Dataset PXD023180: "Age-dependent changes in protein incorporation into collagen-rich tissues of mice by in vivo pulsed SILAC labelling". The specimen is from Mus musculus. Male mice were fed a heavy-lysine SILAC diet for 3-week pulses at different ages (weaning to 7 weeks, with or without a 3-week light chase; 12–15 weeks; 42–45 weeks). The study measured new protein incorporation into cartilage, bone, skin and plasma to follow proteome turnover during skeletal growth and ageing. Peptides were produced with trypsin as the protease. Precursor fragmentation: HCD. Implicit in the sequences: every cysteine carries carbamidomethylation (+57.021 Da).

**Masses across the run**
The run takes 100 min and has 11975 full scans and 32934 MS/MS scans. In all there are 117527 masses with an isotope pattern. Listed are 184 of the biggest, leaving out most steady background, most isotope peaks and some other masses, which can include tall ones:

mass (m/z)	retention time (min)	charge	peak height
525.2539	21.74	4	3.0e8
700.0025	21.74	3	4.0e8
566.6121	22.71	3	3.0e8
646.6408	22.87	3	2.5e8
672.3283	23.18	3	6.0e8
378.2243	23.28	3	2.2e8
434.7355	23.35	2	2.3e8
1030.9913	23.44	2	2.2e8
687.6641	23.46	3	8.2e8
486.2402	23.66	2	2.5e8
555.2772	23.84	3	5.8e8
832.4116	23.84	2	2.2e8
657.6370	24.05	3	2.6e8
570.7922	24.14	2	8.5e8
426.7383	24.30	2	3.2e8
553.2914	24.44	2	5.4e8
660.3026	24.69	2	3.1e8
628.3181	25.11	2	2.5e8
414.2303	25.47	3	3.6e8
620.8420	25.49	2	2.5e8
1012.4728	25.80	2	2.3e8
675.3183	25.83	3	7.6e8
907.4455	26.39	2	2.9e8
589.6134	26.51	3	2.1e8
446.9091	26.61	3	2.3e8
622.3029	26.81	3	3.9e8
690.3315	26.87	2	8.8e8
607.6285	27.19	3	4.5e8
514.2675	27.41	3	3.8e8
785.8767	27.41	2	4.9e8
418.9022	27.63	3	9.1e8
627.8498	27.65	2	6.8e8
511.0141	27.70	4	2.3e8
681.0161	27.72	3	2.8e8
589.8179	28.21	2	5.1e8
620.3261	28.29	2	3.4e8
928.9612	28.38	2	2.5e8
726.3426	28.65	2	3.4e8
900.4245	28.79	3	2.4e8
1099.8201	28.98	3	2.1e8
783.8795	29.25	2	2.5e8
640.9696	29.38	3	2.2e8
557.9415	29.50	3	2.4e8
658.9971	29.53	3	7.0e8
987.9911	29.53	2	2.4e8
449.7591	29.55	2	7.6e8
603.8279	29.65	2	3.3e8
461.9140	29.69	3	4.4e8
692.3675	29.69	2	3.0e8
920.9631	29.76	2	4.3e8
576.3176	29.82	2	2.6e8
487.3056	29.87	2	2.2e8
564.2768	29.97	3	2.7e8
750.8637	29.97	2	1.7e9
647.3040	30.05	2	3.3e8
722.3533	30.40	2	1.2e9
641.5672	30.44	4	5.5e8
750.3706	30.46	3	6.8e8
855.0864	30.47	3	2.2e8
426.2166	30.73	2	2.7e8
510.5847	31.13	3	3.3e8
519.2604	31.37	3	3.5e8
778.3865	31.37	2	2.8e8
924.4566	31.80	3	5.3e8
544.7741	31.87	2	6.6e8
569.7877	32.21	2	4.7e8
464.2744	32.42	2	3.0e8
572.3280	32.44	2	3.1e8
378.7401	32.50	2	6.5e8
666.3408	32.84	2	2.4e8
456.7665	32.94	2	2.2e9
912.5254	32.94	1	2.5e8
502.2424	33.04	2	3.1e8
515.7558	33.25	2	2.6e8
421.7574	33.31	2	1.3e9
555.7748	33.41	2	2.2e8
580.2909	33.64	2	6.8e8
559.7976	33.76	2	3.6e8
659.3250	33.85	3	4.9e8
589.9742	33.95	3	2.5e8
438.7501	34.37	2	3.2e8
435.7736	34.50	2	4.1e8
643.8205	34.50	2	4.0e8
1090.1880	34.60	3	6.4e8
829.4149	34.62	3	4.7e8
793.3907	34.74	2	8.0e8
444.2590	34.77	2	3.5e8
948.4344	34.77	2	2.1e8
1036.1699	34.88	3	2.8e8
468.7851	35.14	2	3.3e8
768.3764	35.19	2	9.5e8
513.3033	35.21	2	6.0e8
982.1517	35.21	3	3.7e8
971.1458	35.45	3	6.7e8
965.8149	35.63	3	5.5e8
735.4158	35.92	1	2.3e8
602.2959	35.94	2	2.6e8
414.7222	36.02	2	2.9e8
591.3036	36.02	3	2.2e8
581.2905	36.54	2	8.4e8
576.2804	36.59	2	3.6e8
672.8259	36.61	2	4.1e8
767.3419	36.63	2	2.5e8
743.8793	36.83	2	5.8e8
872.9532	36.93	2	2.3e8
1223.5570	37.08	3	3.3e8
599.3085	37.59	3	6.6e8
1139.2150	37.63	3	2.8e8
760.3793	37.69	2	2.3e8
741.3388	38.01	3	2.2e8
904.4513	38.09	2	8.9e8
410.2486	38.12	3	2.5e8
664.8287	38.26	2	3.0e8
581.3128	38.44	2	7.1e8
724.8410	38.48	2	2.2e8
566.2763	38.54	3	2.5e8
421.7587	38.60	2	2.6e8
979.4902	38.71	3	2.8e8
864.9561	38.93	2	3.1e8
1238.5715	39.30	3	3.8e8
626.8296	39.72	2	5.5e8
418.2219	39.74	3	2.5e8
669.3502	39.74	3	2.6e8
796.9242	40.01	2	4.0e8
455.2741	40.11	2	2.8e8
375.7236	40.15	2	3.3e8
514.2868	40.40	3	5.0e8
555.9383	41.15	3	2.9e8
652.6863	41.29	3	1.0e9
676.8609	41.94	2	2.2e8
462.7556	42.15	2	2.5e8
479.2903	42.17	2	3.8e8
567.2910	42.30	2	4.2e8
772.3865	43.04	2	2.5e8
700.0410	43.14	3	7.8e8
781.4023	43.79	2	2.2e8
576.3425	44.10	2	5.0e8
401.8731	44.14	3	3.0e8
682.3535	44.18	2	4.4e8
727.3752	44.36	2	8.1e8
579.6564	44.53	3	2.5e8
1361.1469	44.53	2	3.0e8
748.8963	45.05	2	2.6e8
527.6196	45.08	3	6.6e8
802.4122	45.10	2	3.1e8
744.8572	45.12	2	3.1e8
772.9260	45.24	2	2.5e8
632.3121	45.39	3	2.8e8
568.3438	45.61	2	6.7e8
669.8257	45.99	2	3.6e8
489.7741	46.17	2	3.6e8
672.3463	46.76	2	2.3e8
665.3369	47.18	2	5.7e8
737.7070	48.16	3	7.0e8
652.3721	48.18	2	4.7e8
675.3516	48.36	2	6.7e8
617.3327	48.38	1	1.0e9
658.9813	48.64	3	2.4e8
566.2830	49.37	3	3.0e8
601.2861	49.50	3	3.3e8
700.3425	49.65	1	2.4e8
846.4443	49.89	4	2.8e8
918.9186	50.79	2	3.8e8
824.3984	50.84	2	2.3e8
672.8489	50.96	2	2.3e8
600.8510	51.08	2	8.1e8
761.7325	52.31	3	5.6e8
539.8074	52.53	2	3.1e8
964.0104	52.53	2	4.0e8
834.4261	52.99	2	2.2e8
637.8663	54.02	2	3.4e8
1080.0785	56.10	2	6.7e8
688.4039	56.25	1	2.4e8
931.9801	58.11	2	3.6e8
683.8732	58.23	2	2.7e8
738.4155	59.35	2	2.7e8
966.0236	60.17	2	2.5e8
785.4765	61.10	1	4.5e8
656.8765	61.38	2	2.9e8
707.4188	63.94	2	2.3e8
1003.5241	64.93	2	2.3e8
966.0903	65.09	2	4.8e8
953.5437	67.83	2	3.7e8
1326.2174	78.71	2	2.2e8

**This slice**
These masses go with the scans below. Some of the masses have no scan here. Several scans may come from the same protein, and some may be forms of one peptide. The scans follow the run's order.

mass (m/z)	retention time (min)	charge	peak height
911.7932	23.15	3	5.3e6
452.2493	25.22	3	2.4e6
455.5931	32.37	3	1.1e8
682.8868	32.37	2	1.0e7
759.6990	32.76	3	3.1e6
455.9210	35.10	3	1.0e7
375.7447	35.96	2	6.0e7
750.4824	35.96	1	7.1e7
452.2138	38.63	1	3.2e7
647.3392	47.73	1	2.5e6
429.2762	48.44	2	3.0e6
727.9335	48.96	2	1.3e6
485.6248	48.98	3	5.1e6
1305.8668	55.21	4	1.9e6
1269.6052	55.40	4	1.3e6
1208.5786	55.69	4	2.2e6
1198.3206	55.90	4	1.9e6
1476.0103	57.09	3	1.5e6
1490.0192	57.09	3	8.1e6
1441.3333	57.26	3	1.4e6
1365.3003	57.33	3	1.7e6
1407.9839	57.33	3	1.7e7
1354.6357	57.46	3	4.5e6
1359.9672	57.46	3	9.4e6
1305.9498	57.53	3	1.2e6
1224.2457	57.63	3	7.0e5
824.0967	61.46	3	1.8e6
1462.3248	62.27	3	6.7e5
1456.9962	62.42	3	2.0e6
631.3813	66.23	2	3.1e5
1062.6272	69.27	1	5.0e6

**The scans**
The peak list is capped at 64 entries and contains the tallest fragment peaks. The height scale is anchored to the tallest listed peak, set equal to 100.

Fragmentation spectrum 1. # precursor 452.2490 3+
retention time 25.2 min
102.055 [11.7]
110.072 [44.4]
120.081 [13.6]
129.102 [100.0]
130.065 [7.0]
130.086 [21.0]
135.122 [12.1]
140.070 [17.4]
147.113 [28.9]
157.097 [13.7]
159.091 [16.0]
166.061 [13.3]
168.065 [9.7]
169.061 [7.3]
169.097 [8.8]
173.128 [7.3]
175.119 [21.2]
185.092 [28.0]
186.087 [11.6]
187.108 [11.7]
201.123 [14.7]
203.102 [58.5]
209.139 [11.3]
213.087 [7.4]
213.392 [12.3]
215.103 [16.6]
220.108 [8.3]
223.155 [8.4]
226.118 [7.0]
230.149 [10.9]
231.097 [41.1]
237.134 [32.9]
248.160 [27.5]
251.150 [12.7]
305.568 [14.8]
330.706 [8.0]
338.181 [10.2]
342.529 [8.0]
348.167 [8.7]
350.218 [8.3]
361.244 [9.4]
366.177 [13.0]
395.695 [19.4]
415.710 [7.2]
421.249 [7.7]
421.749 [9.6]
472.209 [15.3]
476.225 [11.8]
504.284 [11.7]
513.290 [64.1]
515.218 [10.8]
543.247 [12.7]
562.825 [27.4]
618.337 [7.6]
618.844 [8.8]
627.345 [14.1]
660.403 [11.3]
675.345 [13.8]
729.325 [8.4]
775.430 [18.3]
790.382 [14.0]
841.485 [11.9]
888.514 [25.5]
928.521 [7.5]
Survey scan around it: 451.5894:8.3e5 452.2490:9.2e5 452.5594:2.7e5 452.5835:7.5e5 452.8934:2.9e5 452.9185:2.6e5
Likeliest peptide: TEVHLDGNKITK
Reliability: 99%
Runners-up: none close
Peak assignments: {"immonium E": 102.055, "immonium H": 110.072, "y1-H2O": 129.102, "y1-NH3": 130.086, "y1": 147.113, "a2": 203.102, "int VH-CO": 209.139, "b2-H2O": 213.087, "int HL-CO": 223.155, "y2-H2O": 230.149, "b2": 231.097, "int VH": 237.134, "y2": 248.160, "int HL": 251.150, "y6²⁺": 330.706, "y9³⁺": 342.529, "int EVH-H2O": 348.167, "int VHL": 350.218, "y3": 361.244, "int EVH": 366.177, "y9-H2O²⁺": 504.284, "y9²⁺": 513.290, "y10²⁺": 562.825, "y11-H2O²⁺": 618.337, "y11-H2O²⁺+i": 618.844, "y11²⁺": 627.345, "y6": 660.403, "y7": 775.430, "y8": 888.514}

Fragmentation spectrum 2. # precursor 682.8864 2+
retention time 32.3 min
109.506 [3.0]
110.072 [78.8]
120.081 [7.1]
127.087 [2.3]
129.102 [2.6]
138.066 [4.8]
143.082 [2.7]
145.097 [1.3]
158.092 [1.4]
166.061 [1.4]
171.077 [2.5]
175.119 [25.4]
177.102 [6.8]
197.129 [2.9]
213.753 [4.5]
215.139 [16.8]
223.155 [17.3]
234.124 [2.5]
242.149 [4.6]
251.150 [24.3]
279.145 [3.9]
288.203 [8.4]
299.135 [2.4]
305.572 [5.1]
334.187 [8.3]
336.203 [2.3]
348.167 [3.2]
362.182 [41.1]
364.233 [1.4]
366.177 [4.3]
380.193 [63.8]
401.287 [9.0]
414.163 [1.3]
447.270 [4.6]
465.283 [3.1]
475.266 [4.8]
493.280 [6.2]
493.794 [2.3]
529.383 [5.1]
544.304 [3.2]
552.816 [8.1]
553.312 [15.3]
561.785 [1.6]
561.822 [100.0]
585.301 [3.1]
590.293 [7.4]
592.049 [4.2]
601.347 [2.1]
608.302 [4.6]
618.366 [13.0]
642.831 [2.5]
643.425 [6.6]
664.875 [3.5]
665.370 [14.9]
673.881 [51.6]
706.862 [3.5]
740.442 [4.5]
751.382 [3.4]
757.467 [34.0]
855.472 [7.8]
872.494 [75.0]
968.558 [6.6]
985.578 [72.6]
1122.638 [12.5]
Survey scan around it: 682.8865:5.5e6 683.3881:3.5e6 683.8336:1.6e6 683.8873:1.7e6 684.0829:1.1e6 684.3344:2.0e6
Likeliest peptide: ELHLDNNKLLR
Reliability: 99%
Runners-up: none close
Peak assignments: {"immonium H": 110.072, "y1-NH3": 158.092, "y1": 175.119, "a2": 215.139, "int LH-CO": 223.155, "int LH": 251.150, "y2": 288.203, "b3-H2O": 362.182, "int LHL": 364.233, "int HLD": 366.177, "b3": 380.193, "y3": 401.287, "a4": 465.283, "b4-H2O": 475.266, "b4": 493.280, "y4": 529.383, "y9-H2O²⁺": 552.816, "y9-NH3²⁺": 553.312, "y9²⁺": 561.822, "b5-H2O": 590.293, "b5": 608.302, "y10²⁺": 618.366, "y5": 643.425, "p-H2O²⁺": 673.881, "y6-NH3": 740.442, "y6": 757.467, "y7-NH3": 855.472, "y7": 872.494, "y8-NH3": 968.558, "y8": 985.578, "y9": 1122.638}

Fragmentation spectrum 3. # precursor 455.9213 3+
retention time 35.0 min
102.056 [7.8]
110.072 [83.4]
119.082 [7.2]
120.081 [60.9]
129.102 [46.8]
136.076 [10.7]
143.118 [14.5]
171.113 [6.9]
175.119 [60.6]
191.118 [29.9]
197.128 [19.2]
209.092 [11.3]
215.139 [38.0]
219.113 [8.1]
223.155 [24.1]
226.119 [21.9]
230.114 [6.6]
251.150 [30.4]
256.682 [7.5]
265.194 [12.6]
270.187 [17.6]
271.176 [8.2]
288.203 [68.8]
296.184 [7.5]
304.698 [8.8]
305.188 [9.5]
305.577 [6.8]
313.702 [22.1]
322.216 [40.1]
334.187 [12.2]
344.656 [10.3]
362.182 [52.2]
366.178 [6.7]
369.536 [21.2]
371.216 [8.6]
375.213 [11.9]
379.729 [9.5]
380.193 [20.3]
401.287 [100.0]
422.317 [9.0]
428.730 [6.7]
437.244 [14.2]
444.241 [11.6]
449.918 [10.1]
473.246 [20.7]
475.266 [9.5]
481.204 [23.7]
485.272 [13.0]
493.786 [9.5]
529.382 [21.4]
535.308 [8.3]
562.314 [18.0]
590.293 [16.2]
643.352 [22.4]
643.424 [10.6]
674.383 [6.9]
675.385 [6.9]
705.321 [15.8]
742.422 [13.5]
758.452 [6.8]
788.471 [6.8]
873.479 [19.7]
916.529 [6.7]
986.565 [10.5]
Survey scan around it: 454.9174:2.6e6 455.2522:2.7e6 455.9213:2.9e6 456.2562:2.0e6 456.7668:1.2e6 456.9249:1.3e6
Compared with scan 2, this peptide measures about 0.98 Da heavier. Shared peaks include scan 2's b3, y1, y2, y3, y4 and y5. Moved by the same mass, divided by the ion's charge: scan 2's y6 to 758.452, y7 to 873.479, y8 to 986.565, y9²⁺ to 562.314.
Likeliest peptide: ELHLDN[+0.9840]NKLLR
Reliability: 99%
Runners-up: none close
Peak assignments: {"a1": 102.056, "immonium H": 110.072, "y1": 175.119, "a2": 215.139, "int LH-CO": 223.155, "int LH": 251.150, "y4-NH3²⁺": 256.682, "y4²⁺": 265.194, "y2-NH3": 271.176, "y2": 288.203, "y5-NH3²⁺": 313.702, "y5²⁺": 322.216, "b3-H2O": 362.182, "int HLD": 366.178, "y6-NH3²⁺": 371.216, "y9³⁺": 375.213, "y6²⁺": 379.729, "b3": 380.193, "y3": 401.287, "y7-NH3²⁺": 428.730, "y7²⁺": 437.244, "p-H2O³⁺": 449.918, "b4-H2O": 475.266, "int HLDN[+0.9840]": 481.204, "y8-NH3²⁺": 485.272, "y8²⁺": 493.786, "y4": 529.382, "y9²⁺": 562.314, "b5-H2O": 590.293, "y5": 643.424, "b6-H2O": 705.321, "y6": 758.452, "y7": 873.479, "y8": 986.565}

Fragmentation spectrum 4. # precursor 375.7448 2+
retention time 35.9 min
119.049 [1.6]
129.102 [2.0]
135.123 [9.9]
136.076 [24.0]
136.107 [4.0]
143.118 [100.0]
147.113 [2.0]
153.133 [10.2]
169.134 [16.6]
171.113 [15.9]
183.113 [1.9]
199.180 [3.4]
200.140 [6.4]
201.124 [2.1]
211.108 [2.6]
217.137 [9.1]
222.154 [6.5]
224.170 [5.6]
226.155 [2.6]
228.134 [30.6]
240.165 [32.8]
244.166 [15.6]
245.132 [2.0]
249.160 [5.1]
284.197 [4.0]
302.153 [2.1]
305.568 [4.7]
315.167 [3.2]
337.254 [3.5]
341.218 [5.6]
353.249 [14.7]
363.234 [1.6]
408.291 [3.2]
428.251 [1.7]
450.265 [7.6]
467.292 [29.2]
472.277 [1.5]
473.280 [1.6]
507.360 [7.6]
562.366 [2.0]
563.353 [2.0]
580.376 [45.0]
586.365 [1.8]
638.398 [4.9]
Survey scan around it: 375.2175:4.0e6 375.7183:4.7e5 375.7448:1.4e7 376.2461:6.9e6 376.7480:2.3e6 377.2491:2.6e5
Likeliest peptide: GLINLSK[+6.0201]
Reliability: 99%
Runners-up: none close
Peak assignments: {"y1-H2O": 135.123, "y1-NH3": 136.107, "a2": 143.118, "y1": 153.133, "b2": 171.113, "int LS-H2O": 183.113, "int IN-CO": 200.140, "int LS": 201.124, "y2-H2O": 222.154, "int IN": 228.134, "y2": 240.165, "b3": 284.197, "int NLS": 315.167, "int LIN": 341.218, "y3": 353.249, "int INLS": 428.251, "y4-NH3": 450.265, "y4": 467.292, "y5-H2O": 562.366, "y5-NH3": 563.353, "y5": 580.376}

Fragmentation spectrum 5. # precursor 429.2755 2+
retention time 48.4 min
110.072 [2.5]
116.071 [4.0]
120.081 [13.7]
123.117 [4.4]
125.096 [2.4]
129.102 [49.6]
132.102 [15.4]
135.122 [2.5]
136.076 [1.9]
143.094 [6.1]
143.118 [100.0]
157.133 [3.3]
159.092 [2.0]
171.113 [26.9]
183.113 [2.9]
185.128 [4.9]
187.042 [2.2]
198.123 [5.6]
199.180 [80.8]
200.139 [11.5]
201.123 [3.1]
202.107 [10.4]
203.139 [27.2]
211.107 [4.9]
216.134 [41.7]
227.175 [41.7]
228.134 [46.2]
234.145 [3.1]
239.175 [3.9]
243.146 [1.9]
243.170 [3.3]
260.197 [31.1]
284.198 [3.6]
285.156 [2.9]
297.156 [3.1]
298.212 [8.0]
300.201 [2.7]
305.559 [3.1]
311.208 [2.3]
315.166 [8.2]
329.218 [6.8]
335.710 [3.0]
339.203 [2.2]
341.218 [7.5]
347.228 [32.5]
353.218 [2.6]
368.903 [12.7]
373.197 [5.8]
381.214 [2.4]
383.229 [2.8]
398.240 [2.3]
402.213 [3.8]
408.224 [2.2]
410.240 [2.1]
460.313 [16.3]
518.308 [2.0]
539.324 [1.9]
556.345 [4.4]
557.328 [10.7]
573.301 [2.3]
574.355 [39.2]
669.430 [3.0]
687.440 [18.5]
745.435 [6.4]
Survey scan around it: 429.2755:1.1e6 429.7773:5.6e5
Compared with scan 4, the neutral mass is about 107.06 Da heavier. Recurring here: that scan's b2 and b3. Shifted by that mass: scan 4's y1 to 260.197 (y2 here), y2 to 347.228 (y3 here), y3 to 460.313 (y4 here), y4 to 574.355 (y5 here), y5 to 687.440 (y6 here).
Likeliest peptide: GLINLSKL
Reliability: 99%
Runners-up: none close
Peak assignments: {"y1": 132.102, "a2": 143.118, "b2": 171.113, "int LS-H2O": 183.113, "int SK-H2O": 198.123, "int LI-CO": 199.180, "int IN-CO": 200.139, "int LS": 201.123, "int SK": 216.134, "int LI": 227.175, "int IN": 228.134, "y2-NH3": 243.170, "y2": 260.197, "b3": 284.198, "int NLS-H2O": 297.156, "int NLS": 315.166, "y3-H2O": 329.218, "y6-NH3²⁺": 335.710, "int LIN": 341.218, "y3": 347.228, "b4-NH3": 381.214, "b4": 398.240, "y4": 460.313, "y5-H2O": 556.345, "y5-NH3": 557.328, "y5": 574.355, "y6-H2O": 669.430, "y6": 687.440}

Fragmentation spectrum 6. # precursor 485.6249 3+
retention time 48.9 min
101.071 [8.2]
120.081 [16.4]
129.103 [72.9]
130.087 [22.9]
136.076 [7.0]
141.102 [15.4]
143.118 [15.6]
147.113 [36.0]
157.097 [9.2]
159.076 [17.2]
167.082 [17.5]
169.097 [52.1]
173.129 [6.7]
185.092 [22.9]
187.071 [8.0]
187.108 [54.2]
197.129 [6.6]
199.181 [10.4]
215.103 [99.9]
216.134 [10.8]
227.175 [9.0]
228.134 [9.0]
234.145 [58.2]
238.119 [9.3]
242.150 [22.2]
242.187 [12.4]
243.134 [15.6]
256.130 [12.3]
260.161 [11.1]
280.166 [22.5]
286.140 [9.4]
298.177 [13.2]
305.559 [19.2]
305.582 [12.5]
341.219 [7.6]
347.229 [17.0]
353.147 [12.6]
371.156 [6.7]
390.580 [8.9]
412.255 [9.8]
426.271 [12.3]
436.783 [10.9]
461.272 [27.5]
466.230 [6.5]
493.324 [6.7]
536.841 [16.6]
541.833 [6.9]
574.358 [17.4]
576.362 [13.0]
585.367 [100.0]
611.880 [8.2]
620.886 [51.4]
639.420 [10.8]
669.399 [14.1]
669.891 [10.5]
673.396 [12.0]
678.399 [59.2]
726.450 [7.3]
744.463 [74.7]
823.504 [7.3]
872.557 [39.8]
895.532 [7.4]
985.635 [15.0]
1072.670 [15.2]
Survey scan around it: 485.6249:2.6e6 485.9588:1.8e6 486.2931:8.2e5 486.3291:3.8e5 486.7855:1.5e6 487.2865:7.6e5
Likeliest peptide: VDAPSLKGLINLSK
Reliability: 99%
Runners-up: none close
Peak assignments: {"y1-H2O": 129.103, "y1-NH3": 130.087, "int AP-CO": 141.102, "y1": 147.113, "int PS-CO": 157.097, "int DA-CO": 159.076, "int PS-H2O": 167.082, "int AP": 169.097, "int PS": 185.092, "int DA": 187.071, "a2": 187.108, "int LI-CO": 199.181, "b2": 215.103, "y2-H2O": 216.134, "int LI": 227.175, "int IN": 228.134, "y2": 234.145, "int APS-H2O": 238.119, "int LK": 242.187, "int APS": 256.130, "int PSL-H2O": 280.166, "b3": 286.140, "int PSL": 298.177, "int LIN": 341.219, "y3": 347.229, "int DAPS": 371.156, "y11³⁺": 390.580, "int PSLK": 426.271, "y8²⁺": 436.783, "y4": 461.272, "y9²⁺": 493.324, "y10²⁺": 536.841, "y5": 574.358, "y11-H2O²⁺": 576.362, "y11²⁺": 585.367, "y12-H2O²⁺": 611.880, "y12²⁺": 620.886, "y13-H2O²⁺": 669.399, "y13-NH3²⁺": 669.891, "y13²⁺": 678.399, "y7-H2O": 726.450, "y7": 744.463, "y8": 872.557, "y9": 985.635, "y10": 1072.670}

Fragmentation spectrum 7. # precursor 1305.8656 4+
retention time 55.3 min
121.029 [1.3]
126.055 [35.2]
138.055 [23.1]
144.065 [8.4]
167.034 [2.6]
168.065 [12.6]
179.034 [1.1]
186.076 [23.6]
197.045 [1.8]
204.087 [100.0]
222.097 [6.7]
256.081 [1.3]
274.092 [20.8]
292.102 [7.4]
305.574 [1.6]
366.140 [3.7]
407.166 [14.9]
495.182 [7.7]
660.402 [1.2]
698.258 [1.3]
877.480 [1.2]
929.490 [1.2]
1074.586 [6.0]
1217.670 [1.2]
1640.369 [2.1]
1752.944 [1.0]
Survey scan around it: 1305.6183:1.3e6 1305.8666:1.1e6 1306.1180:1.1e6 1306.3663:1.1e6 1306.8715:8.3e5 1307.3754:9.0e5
Likeliest peptide: no confident match

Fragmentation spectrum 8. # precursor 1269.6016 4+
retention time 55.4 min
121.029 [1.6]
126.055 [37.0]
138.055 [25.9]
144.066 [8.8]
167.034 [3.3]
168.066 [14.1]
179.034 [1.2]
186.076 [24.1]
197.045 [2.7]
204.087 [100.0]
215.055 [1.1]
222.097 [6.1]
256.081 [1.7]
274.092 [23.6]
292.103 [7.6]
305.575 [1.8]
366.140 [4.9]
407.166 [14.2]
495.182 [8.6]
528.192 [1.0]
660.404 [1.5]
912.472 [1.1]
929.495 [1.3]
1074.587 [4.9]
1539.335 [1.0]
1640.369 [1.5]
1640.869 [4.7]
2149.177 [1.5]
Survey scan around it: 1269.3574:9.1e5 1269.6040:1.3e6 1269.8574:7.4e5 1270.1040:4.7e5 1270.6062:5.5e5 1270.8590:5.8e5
Likeliest peptide: none found

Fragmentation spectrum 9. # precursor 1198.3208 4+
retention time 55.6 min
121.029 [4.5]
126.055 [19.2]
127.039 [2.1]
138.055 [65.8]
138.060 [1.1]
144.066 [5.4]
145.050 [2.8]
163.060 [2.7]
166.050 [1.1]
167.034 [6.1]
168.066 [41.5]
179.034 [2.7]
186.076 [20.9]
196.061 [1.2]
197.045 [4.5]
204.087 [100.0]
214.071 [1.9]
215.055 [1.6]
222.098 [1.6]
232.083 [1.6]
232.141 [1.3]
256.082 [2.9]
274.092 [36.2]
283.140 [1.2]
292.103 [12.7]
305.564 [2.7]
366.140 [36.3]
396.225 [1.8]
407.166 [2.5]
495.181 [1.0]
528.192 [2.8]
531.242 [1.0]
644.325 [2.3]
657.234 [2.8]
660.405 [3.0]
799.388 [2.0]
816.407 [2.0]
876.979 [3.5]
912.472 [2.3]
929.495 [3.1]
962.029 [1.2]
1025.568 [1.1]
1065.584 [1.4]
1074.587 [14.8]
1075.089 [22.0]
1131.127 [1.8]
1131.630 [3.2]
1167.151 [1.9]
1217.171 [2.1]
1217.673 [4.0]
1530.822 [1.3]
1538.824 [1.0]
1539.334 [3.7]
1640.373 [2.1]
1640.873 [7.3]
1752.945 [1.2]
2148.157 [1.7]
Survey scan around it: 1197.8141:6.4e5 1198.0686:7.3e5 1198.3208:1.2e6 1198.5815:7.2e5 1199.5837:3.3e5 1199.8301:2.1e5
Likeliest peptide: ISDTNITAIPQGLPTSLTEVHLDGNKITK carrying about 1712 Da of N-glycan of unsettled composition, taking the precursor as the M+2 isotope peak
Reliability: 90%
Runners-up: none close
Peak assignments: {"HexNAc fragment oxonium": 138.055, "HexNAc fragment oxonium": 144.066, "HexNAc-2H2O oxonium": 168.066, "HexNAc-H2O oxonium": 186.076, "HexNAc oxonium": 204.087, "int PQG": 283.140, "HexHexNAc oxonium": 366.140, "int IPQG": 396.225, "Hex2HexNAc oxonium": 528.192, "b5": 531.242, "b6": 644.325, "y6": 660.405, "b8-NH3": 799.388, "b8": 816.407, "y16²⁺": 876.979, "b9-NH3": 912.472, "b9": 929.495, "y18²⁺": 962.029, "y9": 1025.568, "y20-H2O²⁺": 1065.584, "y20²⁺": 1074.587, "y20²⁺+i": 1075.089, "y21²⁺": 1131.127, "y21²⁺+i": 1131.630, "y23²⁺": 1217.171, "y23²⁺+i": 1217.673, "Y0²⁺": 1538.824, "Y0²⁺+i": 1539.334, "Y1²⁺": 1640.373, "Y1²⁺+i": 1640.873, "y16": 1752.945, "y20": 2148.157}

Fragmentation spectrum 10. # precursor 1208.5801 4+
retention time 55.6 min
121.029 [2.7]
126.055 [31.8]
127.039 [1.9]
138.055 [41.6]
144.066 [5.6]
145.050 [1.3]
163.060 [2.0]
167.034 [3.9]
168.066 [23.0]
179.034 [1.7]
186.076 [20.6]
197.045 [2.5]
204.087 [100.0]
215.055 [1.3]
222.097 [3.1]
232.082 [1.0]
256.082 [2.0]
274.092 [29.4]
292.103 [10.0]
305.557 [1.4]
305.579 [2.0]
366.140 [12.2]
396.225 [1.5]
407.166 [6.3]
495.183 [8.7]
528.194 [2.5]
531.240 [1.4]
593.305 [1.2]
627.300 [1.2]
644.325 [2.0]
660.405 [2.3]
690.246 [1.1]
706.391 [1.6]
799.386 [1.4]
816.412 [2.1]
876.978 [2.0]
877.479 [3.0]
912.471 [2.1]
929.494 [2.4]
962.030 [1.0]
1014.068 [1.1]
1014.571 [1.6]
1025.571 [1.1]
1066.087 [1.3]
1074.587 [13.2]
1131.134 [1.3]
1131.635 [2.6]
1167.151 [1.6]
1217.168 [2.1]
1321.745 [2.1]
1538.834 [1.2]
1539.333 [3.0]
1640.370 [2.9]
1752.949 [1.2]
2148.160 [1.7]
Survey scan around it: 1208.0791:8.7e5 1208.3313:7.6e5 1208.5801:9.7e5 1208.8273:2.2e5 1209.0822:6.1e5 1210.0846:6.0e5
Likeliest peptide: ISDTNITAIPQGLPTSLTEVHLDGNKITK, glycosylated (about 1753 Da of glycan, composition uncertain), taking the precursor as the M+2 isotope peak
Reliability: 90%
Runners-up: none close
Peak assignments: {"HexNAc fragment oxonium": 138.055, "HexNAc fragment oxonium": 144.066, "HexNAc-2H2O oxonium": 168.066, "HexNAc-H2O oxonium": 186.076, "HexNAc oxonium": 204.087, "HexHexNAc oxonium": 366.140, "int IPQG": 396.225, "Hex2HexNAc oxonium": 528.194, "b5": 531.240, "b6-NH3": 627.300, "b6": 644.325, "y6": 660.405, "b8-NH3": 799.386, "b8": 816.412, "y16²⁺": 876.978, "y16²⁺+i": 877.479, "b9-NH3": 912.471, "b9": 929.494, "y18²⁺": 962.030, "y9": 1025.571, "y20²⁺": 1074.587, "y21²⁺": 1131.134, "y21²⁺+i": 1131.635, "y23²⁺": 1217.168, "Y0²⁺": 1538.834, "Y0²⁺+i": 1539.333, "Y1²⁺": 1640.370, "y16": 1752.949, "y20": 2148.160}

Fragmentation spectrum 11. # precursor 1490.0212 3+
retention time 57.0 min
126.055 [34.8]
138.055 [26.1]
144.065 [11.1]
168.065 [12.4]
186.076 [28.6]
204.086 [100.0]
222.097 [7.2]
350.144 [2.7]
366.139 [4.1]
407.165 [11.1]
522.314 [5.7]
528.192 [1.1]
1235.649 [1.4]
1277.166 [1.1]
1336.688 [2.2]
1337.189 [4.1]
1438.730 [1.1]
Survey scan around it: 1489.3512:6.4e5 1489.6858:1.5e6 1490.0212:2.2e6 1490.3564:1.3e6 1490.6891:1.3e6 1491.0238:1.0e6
Likeliest peptide: no confident match

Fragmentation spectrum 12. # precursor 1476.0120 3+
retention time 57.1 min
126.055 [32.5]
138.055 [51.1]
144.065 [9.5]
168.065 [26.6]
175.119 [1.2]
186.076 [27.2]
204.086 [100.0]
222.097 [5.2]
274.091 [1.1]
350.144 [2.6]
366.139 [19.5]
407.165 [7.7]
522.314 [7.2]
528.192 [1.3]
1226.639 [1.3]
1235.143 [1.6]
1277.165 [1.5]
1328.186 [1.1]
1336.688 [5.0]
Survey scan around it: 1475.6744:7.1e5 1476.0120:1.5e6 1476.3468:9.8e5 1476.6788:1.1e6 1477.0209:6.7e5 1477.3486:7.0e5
Likeliest peptide: unknown

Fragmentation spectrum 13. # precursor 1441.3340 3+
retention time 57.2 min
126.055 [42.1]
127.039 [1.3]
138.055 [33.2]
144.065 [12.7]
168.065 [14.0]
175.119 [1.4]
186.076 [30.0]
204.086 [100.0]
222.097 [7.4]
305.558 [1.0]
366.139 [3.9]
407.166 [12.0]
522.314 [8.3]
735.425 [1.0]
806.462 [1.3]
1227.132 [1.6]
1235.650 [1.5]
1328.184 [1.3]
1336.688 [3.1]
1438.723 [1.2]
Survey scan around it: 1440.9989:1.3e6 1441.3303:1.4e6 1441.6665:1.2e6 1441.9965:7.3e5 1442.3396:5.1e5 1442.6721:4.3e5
Likeliest peptide: none found

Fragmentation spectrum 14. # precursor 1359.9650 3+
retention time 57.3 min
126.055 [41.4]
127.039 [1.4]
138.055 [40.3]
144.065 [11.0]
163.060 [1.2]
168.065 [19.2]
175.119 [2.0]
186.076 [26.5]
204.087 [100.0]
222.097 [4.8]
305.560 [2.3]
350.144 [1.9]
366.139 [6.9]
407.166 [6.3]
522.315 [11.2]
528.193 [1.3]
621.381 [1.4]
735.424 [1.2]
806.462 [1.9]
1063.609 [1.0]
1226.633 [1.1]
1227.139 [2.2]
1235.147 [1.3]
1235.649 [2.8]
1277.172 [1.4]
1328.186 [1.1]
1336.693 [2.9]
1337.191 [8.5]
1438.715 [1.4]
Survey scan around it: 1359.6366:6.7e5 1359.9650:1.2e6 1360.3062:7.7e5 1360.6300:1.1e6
Likeliest peptide: LGLSFNSITVMENGSLANVPHLR with an N-glycan of about 1607 Da, composition not settled, taking the precursor as the M+2 isotope peak
Reliability: 90%
Runners-up: none close
Peak assignments: {"HexNAc fragment oxonium": 138.055, "HexNAc fragment oxonium": 144.065, "HexNAc-2H2O oxonium": 168.065, "y1": 175.119, "HexNAc-H2O oxonium": 186.076, "HexNAc oxonium": 204.087, "HexHexNAc oxonium": 366.139, "y4": 522.315, "Hex2HexNAc oxonium": 528.193, "y5": 621.381, "y6": 735.424, "y7": 806.462, "y10": 1063.609, "Y0²⁺": 1235.147, "Y0²⁺+i": 1235.649, "Y1²⁺": 1336.693, "Y1²⁺+i": 1337.191}

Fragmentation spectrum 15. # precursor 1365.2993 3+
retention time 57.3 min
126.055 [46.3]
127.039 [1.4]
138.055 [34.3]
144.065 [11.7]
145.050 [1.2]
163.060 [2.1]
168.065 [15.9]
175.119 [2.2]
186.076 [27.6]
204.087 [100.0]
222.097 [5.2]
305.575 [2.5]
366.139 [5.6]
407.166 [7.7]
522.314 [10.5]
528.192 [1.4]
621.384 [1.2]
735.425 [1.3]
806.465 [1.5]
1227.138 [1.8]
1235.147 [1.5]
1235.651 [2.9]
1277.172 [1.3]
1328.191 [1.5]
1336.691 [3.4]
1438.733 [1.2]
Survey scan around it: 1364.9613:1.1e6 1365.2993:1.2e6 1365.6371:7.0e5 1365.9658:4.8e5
Likeliest peptide: LGLSFNSITVMEN[+1622.5816]GSLANVPHLR selected as M+2
Reliability: 90%
Runners-up: none close
Peak assignments: {"HexNAc fragment oxonium": 138.055, "HexNAc fragment oxonium": 144.065, "HexNAc-2H2O oxonium": 168.065, "y1": 175.119, "HexNAc-H2O oxonium": 186.076, "HexNAc oxonium": 204.087, "HexHexNAc oxonium": 366.139, "y4": 522.314, "Hex2HexNAc oxonium": 528.192, "y5": 621.384, "y6": 735.425, "y7": 806.465, "Y0²⁺": 1235.147, "Y0²⁺+i": 1235.651, "Y1²⁺": 1336.691}

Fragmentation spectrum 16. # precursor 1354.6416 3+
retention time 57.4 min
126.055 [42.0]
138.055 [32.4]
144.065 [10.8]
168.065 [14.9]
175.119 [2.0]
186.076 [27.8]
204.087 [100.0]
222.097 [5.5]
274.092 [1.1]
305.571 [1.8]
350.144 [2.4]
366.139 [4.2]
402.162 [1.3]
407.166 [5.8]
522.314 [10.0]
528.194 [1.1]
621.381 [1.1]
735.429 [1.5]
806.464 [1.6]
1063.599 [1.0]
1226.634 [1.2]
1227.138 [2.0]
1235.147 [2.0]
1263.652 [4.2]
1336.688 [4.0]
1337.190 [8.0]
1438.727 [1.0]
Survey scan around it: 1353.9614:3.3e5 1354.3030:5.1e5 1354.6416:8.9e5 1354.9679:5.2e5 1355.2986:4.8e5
Likeliest peptide: LGLSFNSITVMENGSLANVPHLR with an N-glycan of about 1591 Da, composition not settled, taking the precursor as the M+2 isotope peak
Reliability: 90%
Runners-up: none close
Peak assignments: {"HexNAc fragment oxonium": 138.055, "HexNAc fragment oxonium": 144.065, "HexNAc-2H2O oxonium": 168.065, "y1": 175.119, "HexNAc-H2O oxonium": 186.076, "HexNAc oxonium": 204.087, "HexHexNAc oxonium": 366.139, "y4": 522.314, "Hex2HexNAc oxonium": 528.194, "y5": 621.381, "y6": 735.429, "y7": 806.464, "y10": 1063.599, "Y0²⁺": 1235.147, "Y1²⁺": 1336.688, "Y1²⁺+i": 1337.190}

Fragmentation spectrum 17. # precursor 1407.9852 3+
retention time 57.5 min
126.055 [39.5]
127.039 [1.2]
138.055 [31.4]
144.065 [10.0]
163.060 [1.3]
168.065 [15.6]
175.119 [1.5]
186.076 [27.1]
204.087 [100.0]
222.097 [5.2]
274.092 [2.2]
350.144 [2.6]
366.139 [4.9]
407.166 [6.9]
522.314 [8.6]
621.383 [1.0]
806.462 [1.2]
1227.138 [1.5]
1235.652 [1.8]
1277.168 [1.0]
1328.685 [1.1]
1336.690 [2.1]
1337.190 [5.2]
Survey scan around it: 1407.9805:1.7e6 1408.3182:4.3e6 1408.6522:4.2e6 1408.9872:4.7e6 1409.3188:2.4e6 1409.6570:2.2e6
Likeliest peptide: no peptide assigned

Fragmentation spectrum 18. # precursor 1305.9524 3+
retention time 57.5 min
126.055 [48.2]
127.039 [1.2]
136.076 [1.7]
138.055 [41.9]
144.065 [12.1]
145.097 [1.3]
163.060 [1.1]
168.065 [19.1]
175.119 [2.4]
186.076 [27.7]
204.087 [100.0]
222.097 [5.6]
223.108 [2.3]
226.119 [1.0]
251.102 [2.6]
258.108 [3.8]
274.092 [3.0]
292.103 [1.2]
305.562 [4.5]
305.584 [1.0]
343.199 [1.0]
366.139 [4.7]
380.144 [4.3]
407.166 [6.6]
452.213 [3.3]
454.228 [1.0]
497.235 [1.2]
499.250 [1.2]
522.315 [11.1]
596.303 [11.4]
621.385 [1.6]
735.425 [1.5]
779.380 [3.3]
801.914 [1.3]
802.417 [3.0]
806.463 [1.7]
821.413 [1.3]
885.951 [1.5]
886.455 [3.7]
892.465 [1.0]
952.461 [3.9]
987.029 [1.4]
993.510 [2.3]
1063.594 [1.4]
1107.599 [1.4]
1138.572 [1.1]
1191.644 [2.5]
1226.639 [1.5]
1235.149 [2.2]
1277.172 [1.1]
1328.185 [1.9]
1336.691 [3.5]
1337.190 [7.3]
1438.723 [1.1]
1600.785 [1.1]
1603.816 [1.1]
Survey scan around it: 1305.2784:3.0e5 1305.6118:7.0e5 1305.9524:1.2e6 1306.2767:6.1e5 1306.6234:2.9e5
Likeliest peptide: LGLSFNSITVMENGSLANVPHLR with an N-glycan of about 1445 Da, composition not settled, taking the precursor as the M+2 isotope peak
Reliability: 90%
Runners-up: none close
Peak assignments: {"HexNAc fragment oxonium": 138.055, "HexNAc fragment oxonium": 144.065, "HexNAc-2H2O oxonium": 168.065, "y1": 175.119, "HexNAc-H2O oxonium": 186.076, "HexNAc oxonium": 204.087, "HexHexNAc oxonium": 366.139, "y4": 522.315, "y5": 621.385, "y6": 735.425, "y7": 806.463, "y10": 1063.594, "Y0²⁺": 1235.149, "Y1²⁺": 1336.691, "Y1²⁺+i": 1337.190}

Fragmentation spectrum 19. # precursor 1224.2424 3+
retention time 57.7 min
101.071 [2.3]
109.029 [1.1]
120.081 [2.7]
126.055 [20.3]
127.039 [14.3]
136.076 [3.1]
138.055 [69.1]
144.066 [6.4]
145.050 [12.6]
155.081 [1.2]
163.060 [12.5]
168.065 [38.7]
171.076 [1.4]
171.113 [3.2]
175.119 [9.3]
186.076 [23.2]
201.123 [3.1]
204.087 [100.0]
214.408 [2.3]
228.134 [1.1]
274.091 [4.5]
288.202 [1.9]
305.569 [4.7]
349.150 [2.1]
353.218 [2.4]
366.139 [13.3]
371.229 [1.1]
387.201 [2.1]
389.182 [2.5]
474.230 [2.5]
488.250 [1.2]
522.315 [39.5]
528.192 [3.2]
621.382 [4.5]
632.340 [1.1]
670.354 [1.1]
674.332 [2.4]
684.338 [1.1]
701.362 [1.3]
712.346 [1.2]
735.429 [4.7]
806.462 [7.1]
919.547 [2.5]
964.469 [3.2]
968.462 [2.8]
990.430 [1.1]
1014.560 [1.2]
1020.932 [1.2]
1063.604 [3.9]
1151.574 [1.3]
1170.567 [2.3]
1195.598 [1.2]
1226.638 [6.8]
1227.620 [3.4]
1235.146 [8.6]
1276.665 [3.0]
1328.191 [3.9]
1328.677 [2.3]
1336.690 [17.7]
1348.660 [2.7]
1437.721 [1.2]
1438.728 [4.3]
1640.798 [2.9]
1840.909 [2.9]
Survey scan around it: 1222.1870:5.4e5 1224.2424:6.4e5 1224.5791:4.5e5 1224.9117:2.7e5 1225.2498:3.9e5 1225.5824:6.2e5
Likeliest peptide: LGLSFNSITVMENGSLANVPHLR carrying about 1200 Da of N-glycan of unsettled composition, taking the precursor as the M+1 isotope peak
Reliability: 90%
Runners-up: none close
Peak assignments: {"immonium F": 120.081, "HexNAc fragment oxonium": 138.055, "HexNAc fragment oxonium": 144.066, "HexNAc-2H2O oxonium": 168.065, "b2": 171.113, "y1": 175.119, "HexNAc-H2O oxonium": 186.076, "int LS": 201.123, "HexNAc oxonium": 204.087, "y2": 288.202, "int SFN": 349.150, "b4-H2O": 353.218, "HexHexNAc oxonium": 366.139, "b4": 371.229, "y4": 522.315, "Hex2HexNAc oxonium": 528.192, "y5": 621.382, "b6": 632.340, "b7-H2O": 701.362, "y6": 735.429, "y7": 806.462, "y8": 919.547, "b10-H2O": 1014.560, "y10": 1063.604, "Y0²⁺": 1235.146, "Y1²⁺": 1336.690, "y13": 1437.721}

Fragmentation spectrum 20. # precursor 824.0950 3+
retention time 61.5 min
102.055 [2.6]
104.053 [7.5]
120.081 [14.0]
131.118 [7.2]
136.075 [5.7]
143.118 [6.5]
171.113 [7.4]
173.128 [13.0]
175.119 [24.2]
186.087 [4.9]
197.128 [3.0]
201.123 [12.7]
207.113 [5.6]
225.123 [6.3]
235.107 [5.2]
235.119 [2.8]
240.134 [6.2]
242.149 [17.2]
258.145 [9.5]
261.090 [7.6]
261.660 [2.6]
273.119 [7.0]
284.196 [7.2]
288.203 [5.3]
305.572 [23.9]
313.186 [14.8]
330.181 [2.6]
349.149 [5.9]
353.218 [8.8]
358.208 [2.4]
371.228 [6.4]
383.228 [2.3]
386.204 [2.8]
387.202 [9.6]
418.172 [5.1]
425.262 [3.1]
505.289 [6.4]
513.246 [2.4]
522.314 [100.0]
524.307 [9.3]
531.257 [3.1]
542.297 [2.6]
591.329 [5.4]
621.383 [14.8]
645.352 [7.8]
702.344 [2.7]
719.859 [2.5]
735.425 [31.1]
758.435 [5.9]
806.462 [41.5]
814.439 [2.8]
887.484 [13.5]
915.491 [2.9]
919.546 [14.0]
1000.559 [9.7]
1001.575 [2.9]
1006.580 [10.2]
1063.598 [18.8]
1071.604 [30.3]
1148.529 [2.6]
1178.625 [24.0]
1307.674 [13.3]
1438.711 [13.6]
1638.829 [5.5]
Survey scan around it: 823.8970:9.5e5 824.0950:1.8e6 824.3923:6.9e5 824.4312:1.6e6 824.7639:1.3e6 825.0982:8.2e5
Likeliest peptide: LGLSFNSITVMEN[+0.9840]GSLANVPHLR
Reliability: 99%
Runners-up: none close
Peak assignments: {"immonium E": 102.055, "immonium M": 104.053, "immonium F": 120.081, "a2": 143.118, "b2": 171.113, "int LS-CO": 173.128, "y1": 175.119, "int AN": 186.087, "int VP": 197.128, "int LS": 201.123, "int SF-CO": 207.113, "int SF": 235.107, "int PH": 235.119, "int GLS-H2O": 240.134, "int GLS": 258.145, "int ME": 261.090, "y4²⁺": 261.660, "b3": 284.196, "y2": 288.203, "int SFN": 349.149, "b4-H2O": 353.218, "b4": 371.228, "int SLAN": 386.204, "y3": 425.262, "y4-NH3": 505.289, "y4": 522.314, "y5": 621.383, "b7-NH3": 702.344, "y13²⁺": 719.859, "y6": 735.425, "y7": 806.462, "b8-H2O": 814.439, "b9-H2O": 915.491, "y8": 919.546, "y9": 1006.580, "y10": 1063.598, "y11": 1178.625, "y12": 1307.674, "y13": 1438.711, "y15": 1638.829}

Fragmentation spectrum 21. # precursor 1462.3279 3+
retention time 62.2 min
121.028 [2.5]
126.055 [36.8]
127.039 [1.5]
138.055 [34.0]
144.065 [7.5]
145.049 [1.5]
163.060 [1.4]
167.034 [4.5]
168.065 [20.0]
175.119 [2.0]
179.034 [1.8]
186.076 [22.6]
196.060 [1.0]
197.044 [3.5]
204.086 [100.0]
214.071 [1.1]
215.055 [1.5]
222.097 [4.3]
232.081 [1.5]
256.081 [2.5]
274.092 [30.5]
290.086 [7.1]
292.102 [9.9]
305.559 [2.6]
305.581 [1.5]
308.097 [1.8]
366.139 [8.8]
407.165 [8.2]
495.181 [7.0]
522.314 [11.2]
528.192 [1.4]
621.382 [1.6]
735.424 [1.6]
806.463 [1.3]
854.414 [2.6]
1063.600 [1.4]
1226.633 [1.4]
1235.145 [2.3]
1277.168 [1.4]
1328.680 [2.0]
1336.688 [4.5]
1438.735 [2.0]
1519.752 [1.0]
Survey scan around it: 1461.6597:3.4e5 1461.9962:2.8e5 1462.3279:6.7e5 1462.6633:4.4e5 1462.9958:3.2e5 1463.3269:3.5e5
Likeliest peptide: LGLSFNSITVMENGSLANVPHLR with an N-glycan of about 1915 Da, composition not settled, taking the precursor as the M+1 isotope peak
Reliability: 90%
Runners-up: none close
Peak assignments: {"HexNAc fragment oxonium": 138.055, "HexNAc fragment oxonium": 144.065, "HexNAc-2H2O oxonium": 168.065, "y1": 175.119, "HexNAc-H2O oxonium": 186.076, "HexNAc oxonium": 204.086, "HexHexNAc oxonium": 366.139, "y4": 522.314, "Hex2HexNAc oxonium": 528.192, "y5": 621.382, "y6": 735.424, "y7": 806.463, "y10": 1063.600, "Y0²⁺": 1235.145, "Y1²⁺": 1336.688}

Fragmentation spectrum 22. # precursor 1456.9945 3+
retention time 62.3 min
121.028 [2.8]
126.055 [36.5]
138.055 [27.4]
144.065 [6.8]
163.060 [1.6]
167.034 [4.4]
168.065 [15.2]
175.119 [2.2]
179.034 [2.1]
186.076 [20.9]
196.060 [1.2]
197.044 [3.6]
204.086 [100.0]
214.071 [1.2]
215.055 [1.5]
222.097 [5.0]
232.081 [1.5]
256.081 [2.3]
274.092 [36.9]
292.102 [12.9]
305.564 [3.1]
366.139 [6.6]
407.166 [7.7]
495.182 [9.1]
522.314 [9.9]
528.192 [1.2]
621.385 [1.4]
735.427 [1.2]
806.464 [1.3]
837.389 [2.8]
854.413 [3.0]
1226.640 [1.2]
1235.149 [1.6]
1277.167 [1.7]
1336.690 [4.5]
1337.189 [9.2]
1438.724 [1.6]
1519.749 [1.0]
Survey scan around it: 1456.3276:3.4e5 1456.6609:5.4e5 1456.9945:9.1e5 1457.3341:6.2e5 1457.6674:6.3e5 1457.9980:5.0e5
Likeliest peptide: LGLSFNSITVMENGSLANVPHLR carrying about 1899 Da of N-glycan of unsettled composition, taking the precursor as the M+1 isotope peak
Reliability: 90%
Runners-up: none close
Peak assignments: {"HexNAc fragment oxonium": 138.055, "HexNAc fragment oxonium": 144.065, "HexNAc-2H2O oxonium": 168.065, "y1": 175.119, "HexNAc-H2O oxonium": 186.076, "HexNAc oxonium": 204.086, "HexHexNAc oxonium": 366.139, "y4": 522.314, "Hex2HexNAc oxonium": 528.192, "y5": 621.385, "y6": 735.427, "y7": 806.464, "Y0²⁺": 1235.149, "Y1²⁺": 1336.690, "Y1²⁺+i": 1337.189}

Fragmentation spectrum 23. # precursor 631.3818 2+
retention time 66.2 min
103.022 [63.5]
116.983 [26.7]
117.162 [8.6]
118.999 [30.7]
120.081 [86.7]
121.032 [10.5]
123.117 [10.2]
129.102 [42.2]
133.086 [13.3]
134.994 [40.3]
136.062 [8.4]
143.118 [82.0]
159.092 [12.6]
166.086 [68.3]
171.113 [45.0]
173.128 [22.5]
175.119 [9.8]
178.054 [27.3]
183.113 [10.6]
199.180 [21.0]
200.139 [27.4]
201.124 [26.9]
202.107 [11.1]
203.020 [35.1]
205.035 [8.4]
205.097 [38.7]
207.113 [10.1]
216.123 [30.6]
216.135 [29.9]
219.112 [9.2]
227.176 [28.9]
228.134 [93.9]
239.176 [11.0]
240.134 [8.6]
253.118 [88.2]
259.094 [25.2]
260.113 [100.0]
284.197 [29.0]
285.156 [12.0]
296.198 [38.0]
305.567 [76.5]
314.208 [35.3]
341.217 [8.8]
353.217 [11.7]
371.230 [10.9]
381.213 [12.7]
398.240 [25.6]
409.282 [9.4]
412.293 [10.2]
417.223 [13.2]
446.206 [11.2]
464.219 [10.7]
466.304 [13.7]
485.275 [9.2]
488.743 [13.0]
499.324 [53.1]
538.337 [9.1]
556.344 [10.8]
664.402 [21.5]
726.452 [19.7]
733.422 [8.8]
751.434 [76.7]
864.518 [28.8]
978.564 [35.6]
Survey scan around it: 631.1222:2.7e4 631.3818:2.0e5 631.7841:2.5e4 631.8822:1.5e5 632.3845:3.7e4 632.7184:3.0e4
Against scan 5, this peptide measures about 404.21 Da heavier. The peaks in common include that scan's b2, b3 and b4. Moved by the same mass: that scan's y2 to 664.402 (y6 here), y3 to 751.434 (y7 here), y4 to 864.518 (y8 here), y5 to 978.564 (y9 here).
Likeliest peptide: GLINLSKLGLSF
Reliability: 99%
Runners-up: none close
Peak assignments: {"immonium F": 120.081, "a2": 143.118, "y1": 166.086, "b2": 171.113, "y2": 253.118, "b3": 284.197, "int LIN": 341.217, "int LGLS": 371.230, "b4-NH3": 381.213, "b4": 398.240, "int KLGL": 412.293, "y6": 664.402, "b7": 726.452, "y7-H2O": 733.422, "y7": 751.434, "y8": 864.518, "y9": 978.564}

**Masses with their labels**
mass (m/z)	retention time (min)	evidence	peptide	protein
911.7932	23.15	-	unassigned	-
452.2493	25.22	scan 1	TEVHLDGNKITK	Dcn
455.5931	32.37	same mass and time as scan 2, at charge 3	ELHLDNNKLLR	Dcn
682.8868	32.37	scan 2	ELHLDNNKLLR	Dcn
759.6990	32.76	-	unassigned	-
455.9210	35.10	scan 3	ELHLDN[+0.9840]NKLLR	Dcn
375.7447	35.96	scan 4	GLINLSK[+6.0201]	Dcn
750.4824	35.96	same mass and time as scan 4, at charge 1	GLINLSK[+6.0201]	Dcn
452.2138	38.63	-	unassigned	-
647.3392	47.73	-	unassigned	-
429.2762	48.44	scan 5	GLINLSKL	Dcn
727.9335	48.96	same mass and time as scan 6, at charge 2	VDAPSLKGLINLSK	Dcn
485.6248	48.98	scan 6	VDAPSLKGLINLSK	Dcn
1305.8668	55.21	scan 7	unassigned	-
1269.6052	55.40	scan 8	unassigned	-
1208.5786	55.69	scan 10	ISDTNITAIPQGLPTSLTEVHLDGNKITK carrying about 1753 Da of N-glycan of unsettled composition, taking the precursor as the M+2 isotope peak	Dcn
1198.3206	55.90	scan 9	ISDTNITAIPQGLPTSLTEVHLDGNKITK with an N-glycan of about 1712 Da, composition not settled, taking the precursor as the M+2 isotope peak	Dcn
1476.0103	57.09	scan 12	unassigned	-
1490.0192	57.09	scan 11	unassigned	-
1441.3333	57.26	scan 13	unassigned	-
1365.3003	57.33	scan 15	LGLSFNSITVMEN[+1622.5816]GSLANVPHLR selected as M+2	Dcn
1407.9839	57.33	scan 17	unassigned	-
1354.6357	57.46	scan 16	LGLSFNSITVMENGSLANVPHLR, glycosylated (about 1591 Da of glycan, composition uncertain), taking the precursor as the M+2 isotope peak	Dcn
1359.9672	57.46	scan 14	LGLSFNSITVMENGSLANVPHLR with an N-glycan of about 1607 Da, composition not settled, taking the precursor as the M+2 isotope peak	Dcn
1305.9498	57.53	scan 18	LGLSFNSITVMENGSLANVPHLR, glycosylated (about 1445 Da of glycan, composition uncertain), taking the precursor as the M+2 isotope peak	Dcn
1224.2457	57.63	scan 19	LGLSFNSITVMENGSLANVPHLR plus an N-glycan near 1200 Da; its composition is open, taking the precursor as the M+1 isotope peak	Dcn
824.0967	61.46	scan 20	LGLSFNSITVMEN[+0.9840]GSLANVPHLR	Dcn
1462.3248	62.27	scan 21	LGLSFNSITVMENGSLANVPHLR carrying about 1915 Da of N-glycan of unsettled composition, taking the precursor as the M+1 isotope peak	Dcn
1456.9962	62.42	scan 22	LGLSFNSITVMENGSLANVPHLR carrying about 1899 Da of N-glycan of unsettled composition, taking the precursor as the M+1 isotope peak	Dcn
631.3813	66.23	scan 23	GLINLSKLGLSF	Dcn
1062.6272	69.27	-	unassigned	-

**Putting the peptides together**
- Scans 1, 2, 3, 4, 5, 6, 9, 10, 14, 15, 16, 18, 19, 20, 21, 22 and 23: 8 peptides of Decorin (Dcn, P28654). These scans cover residues 202-278 of its 354 residues.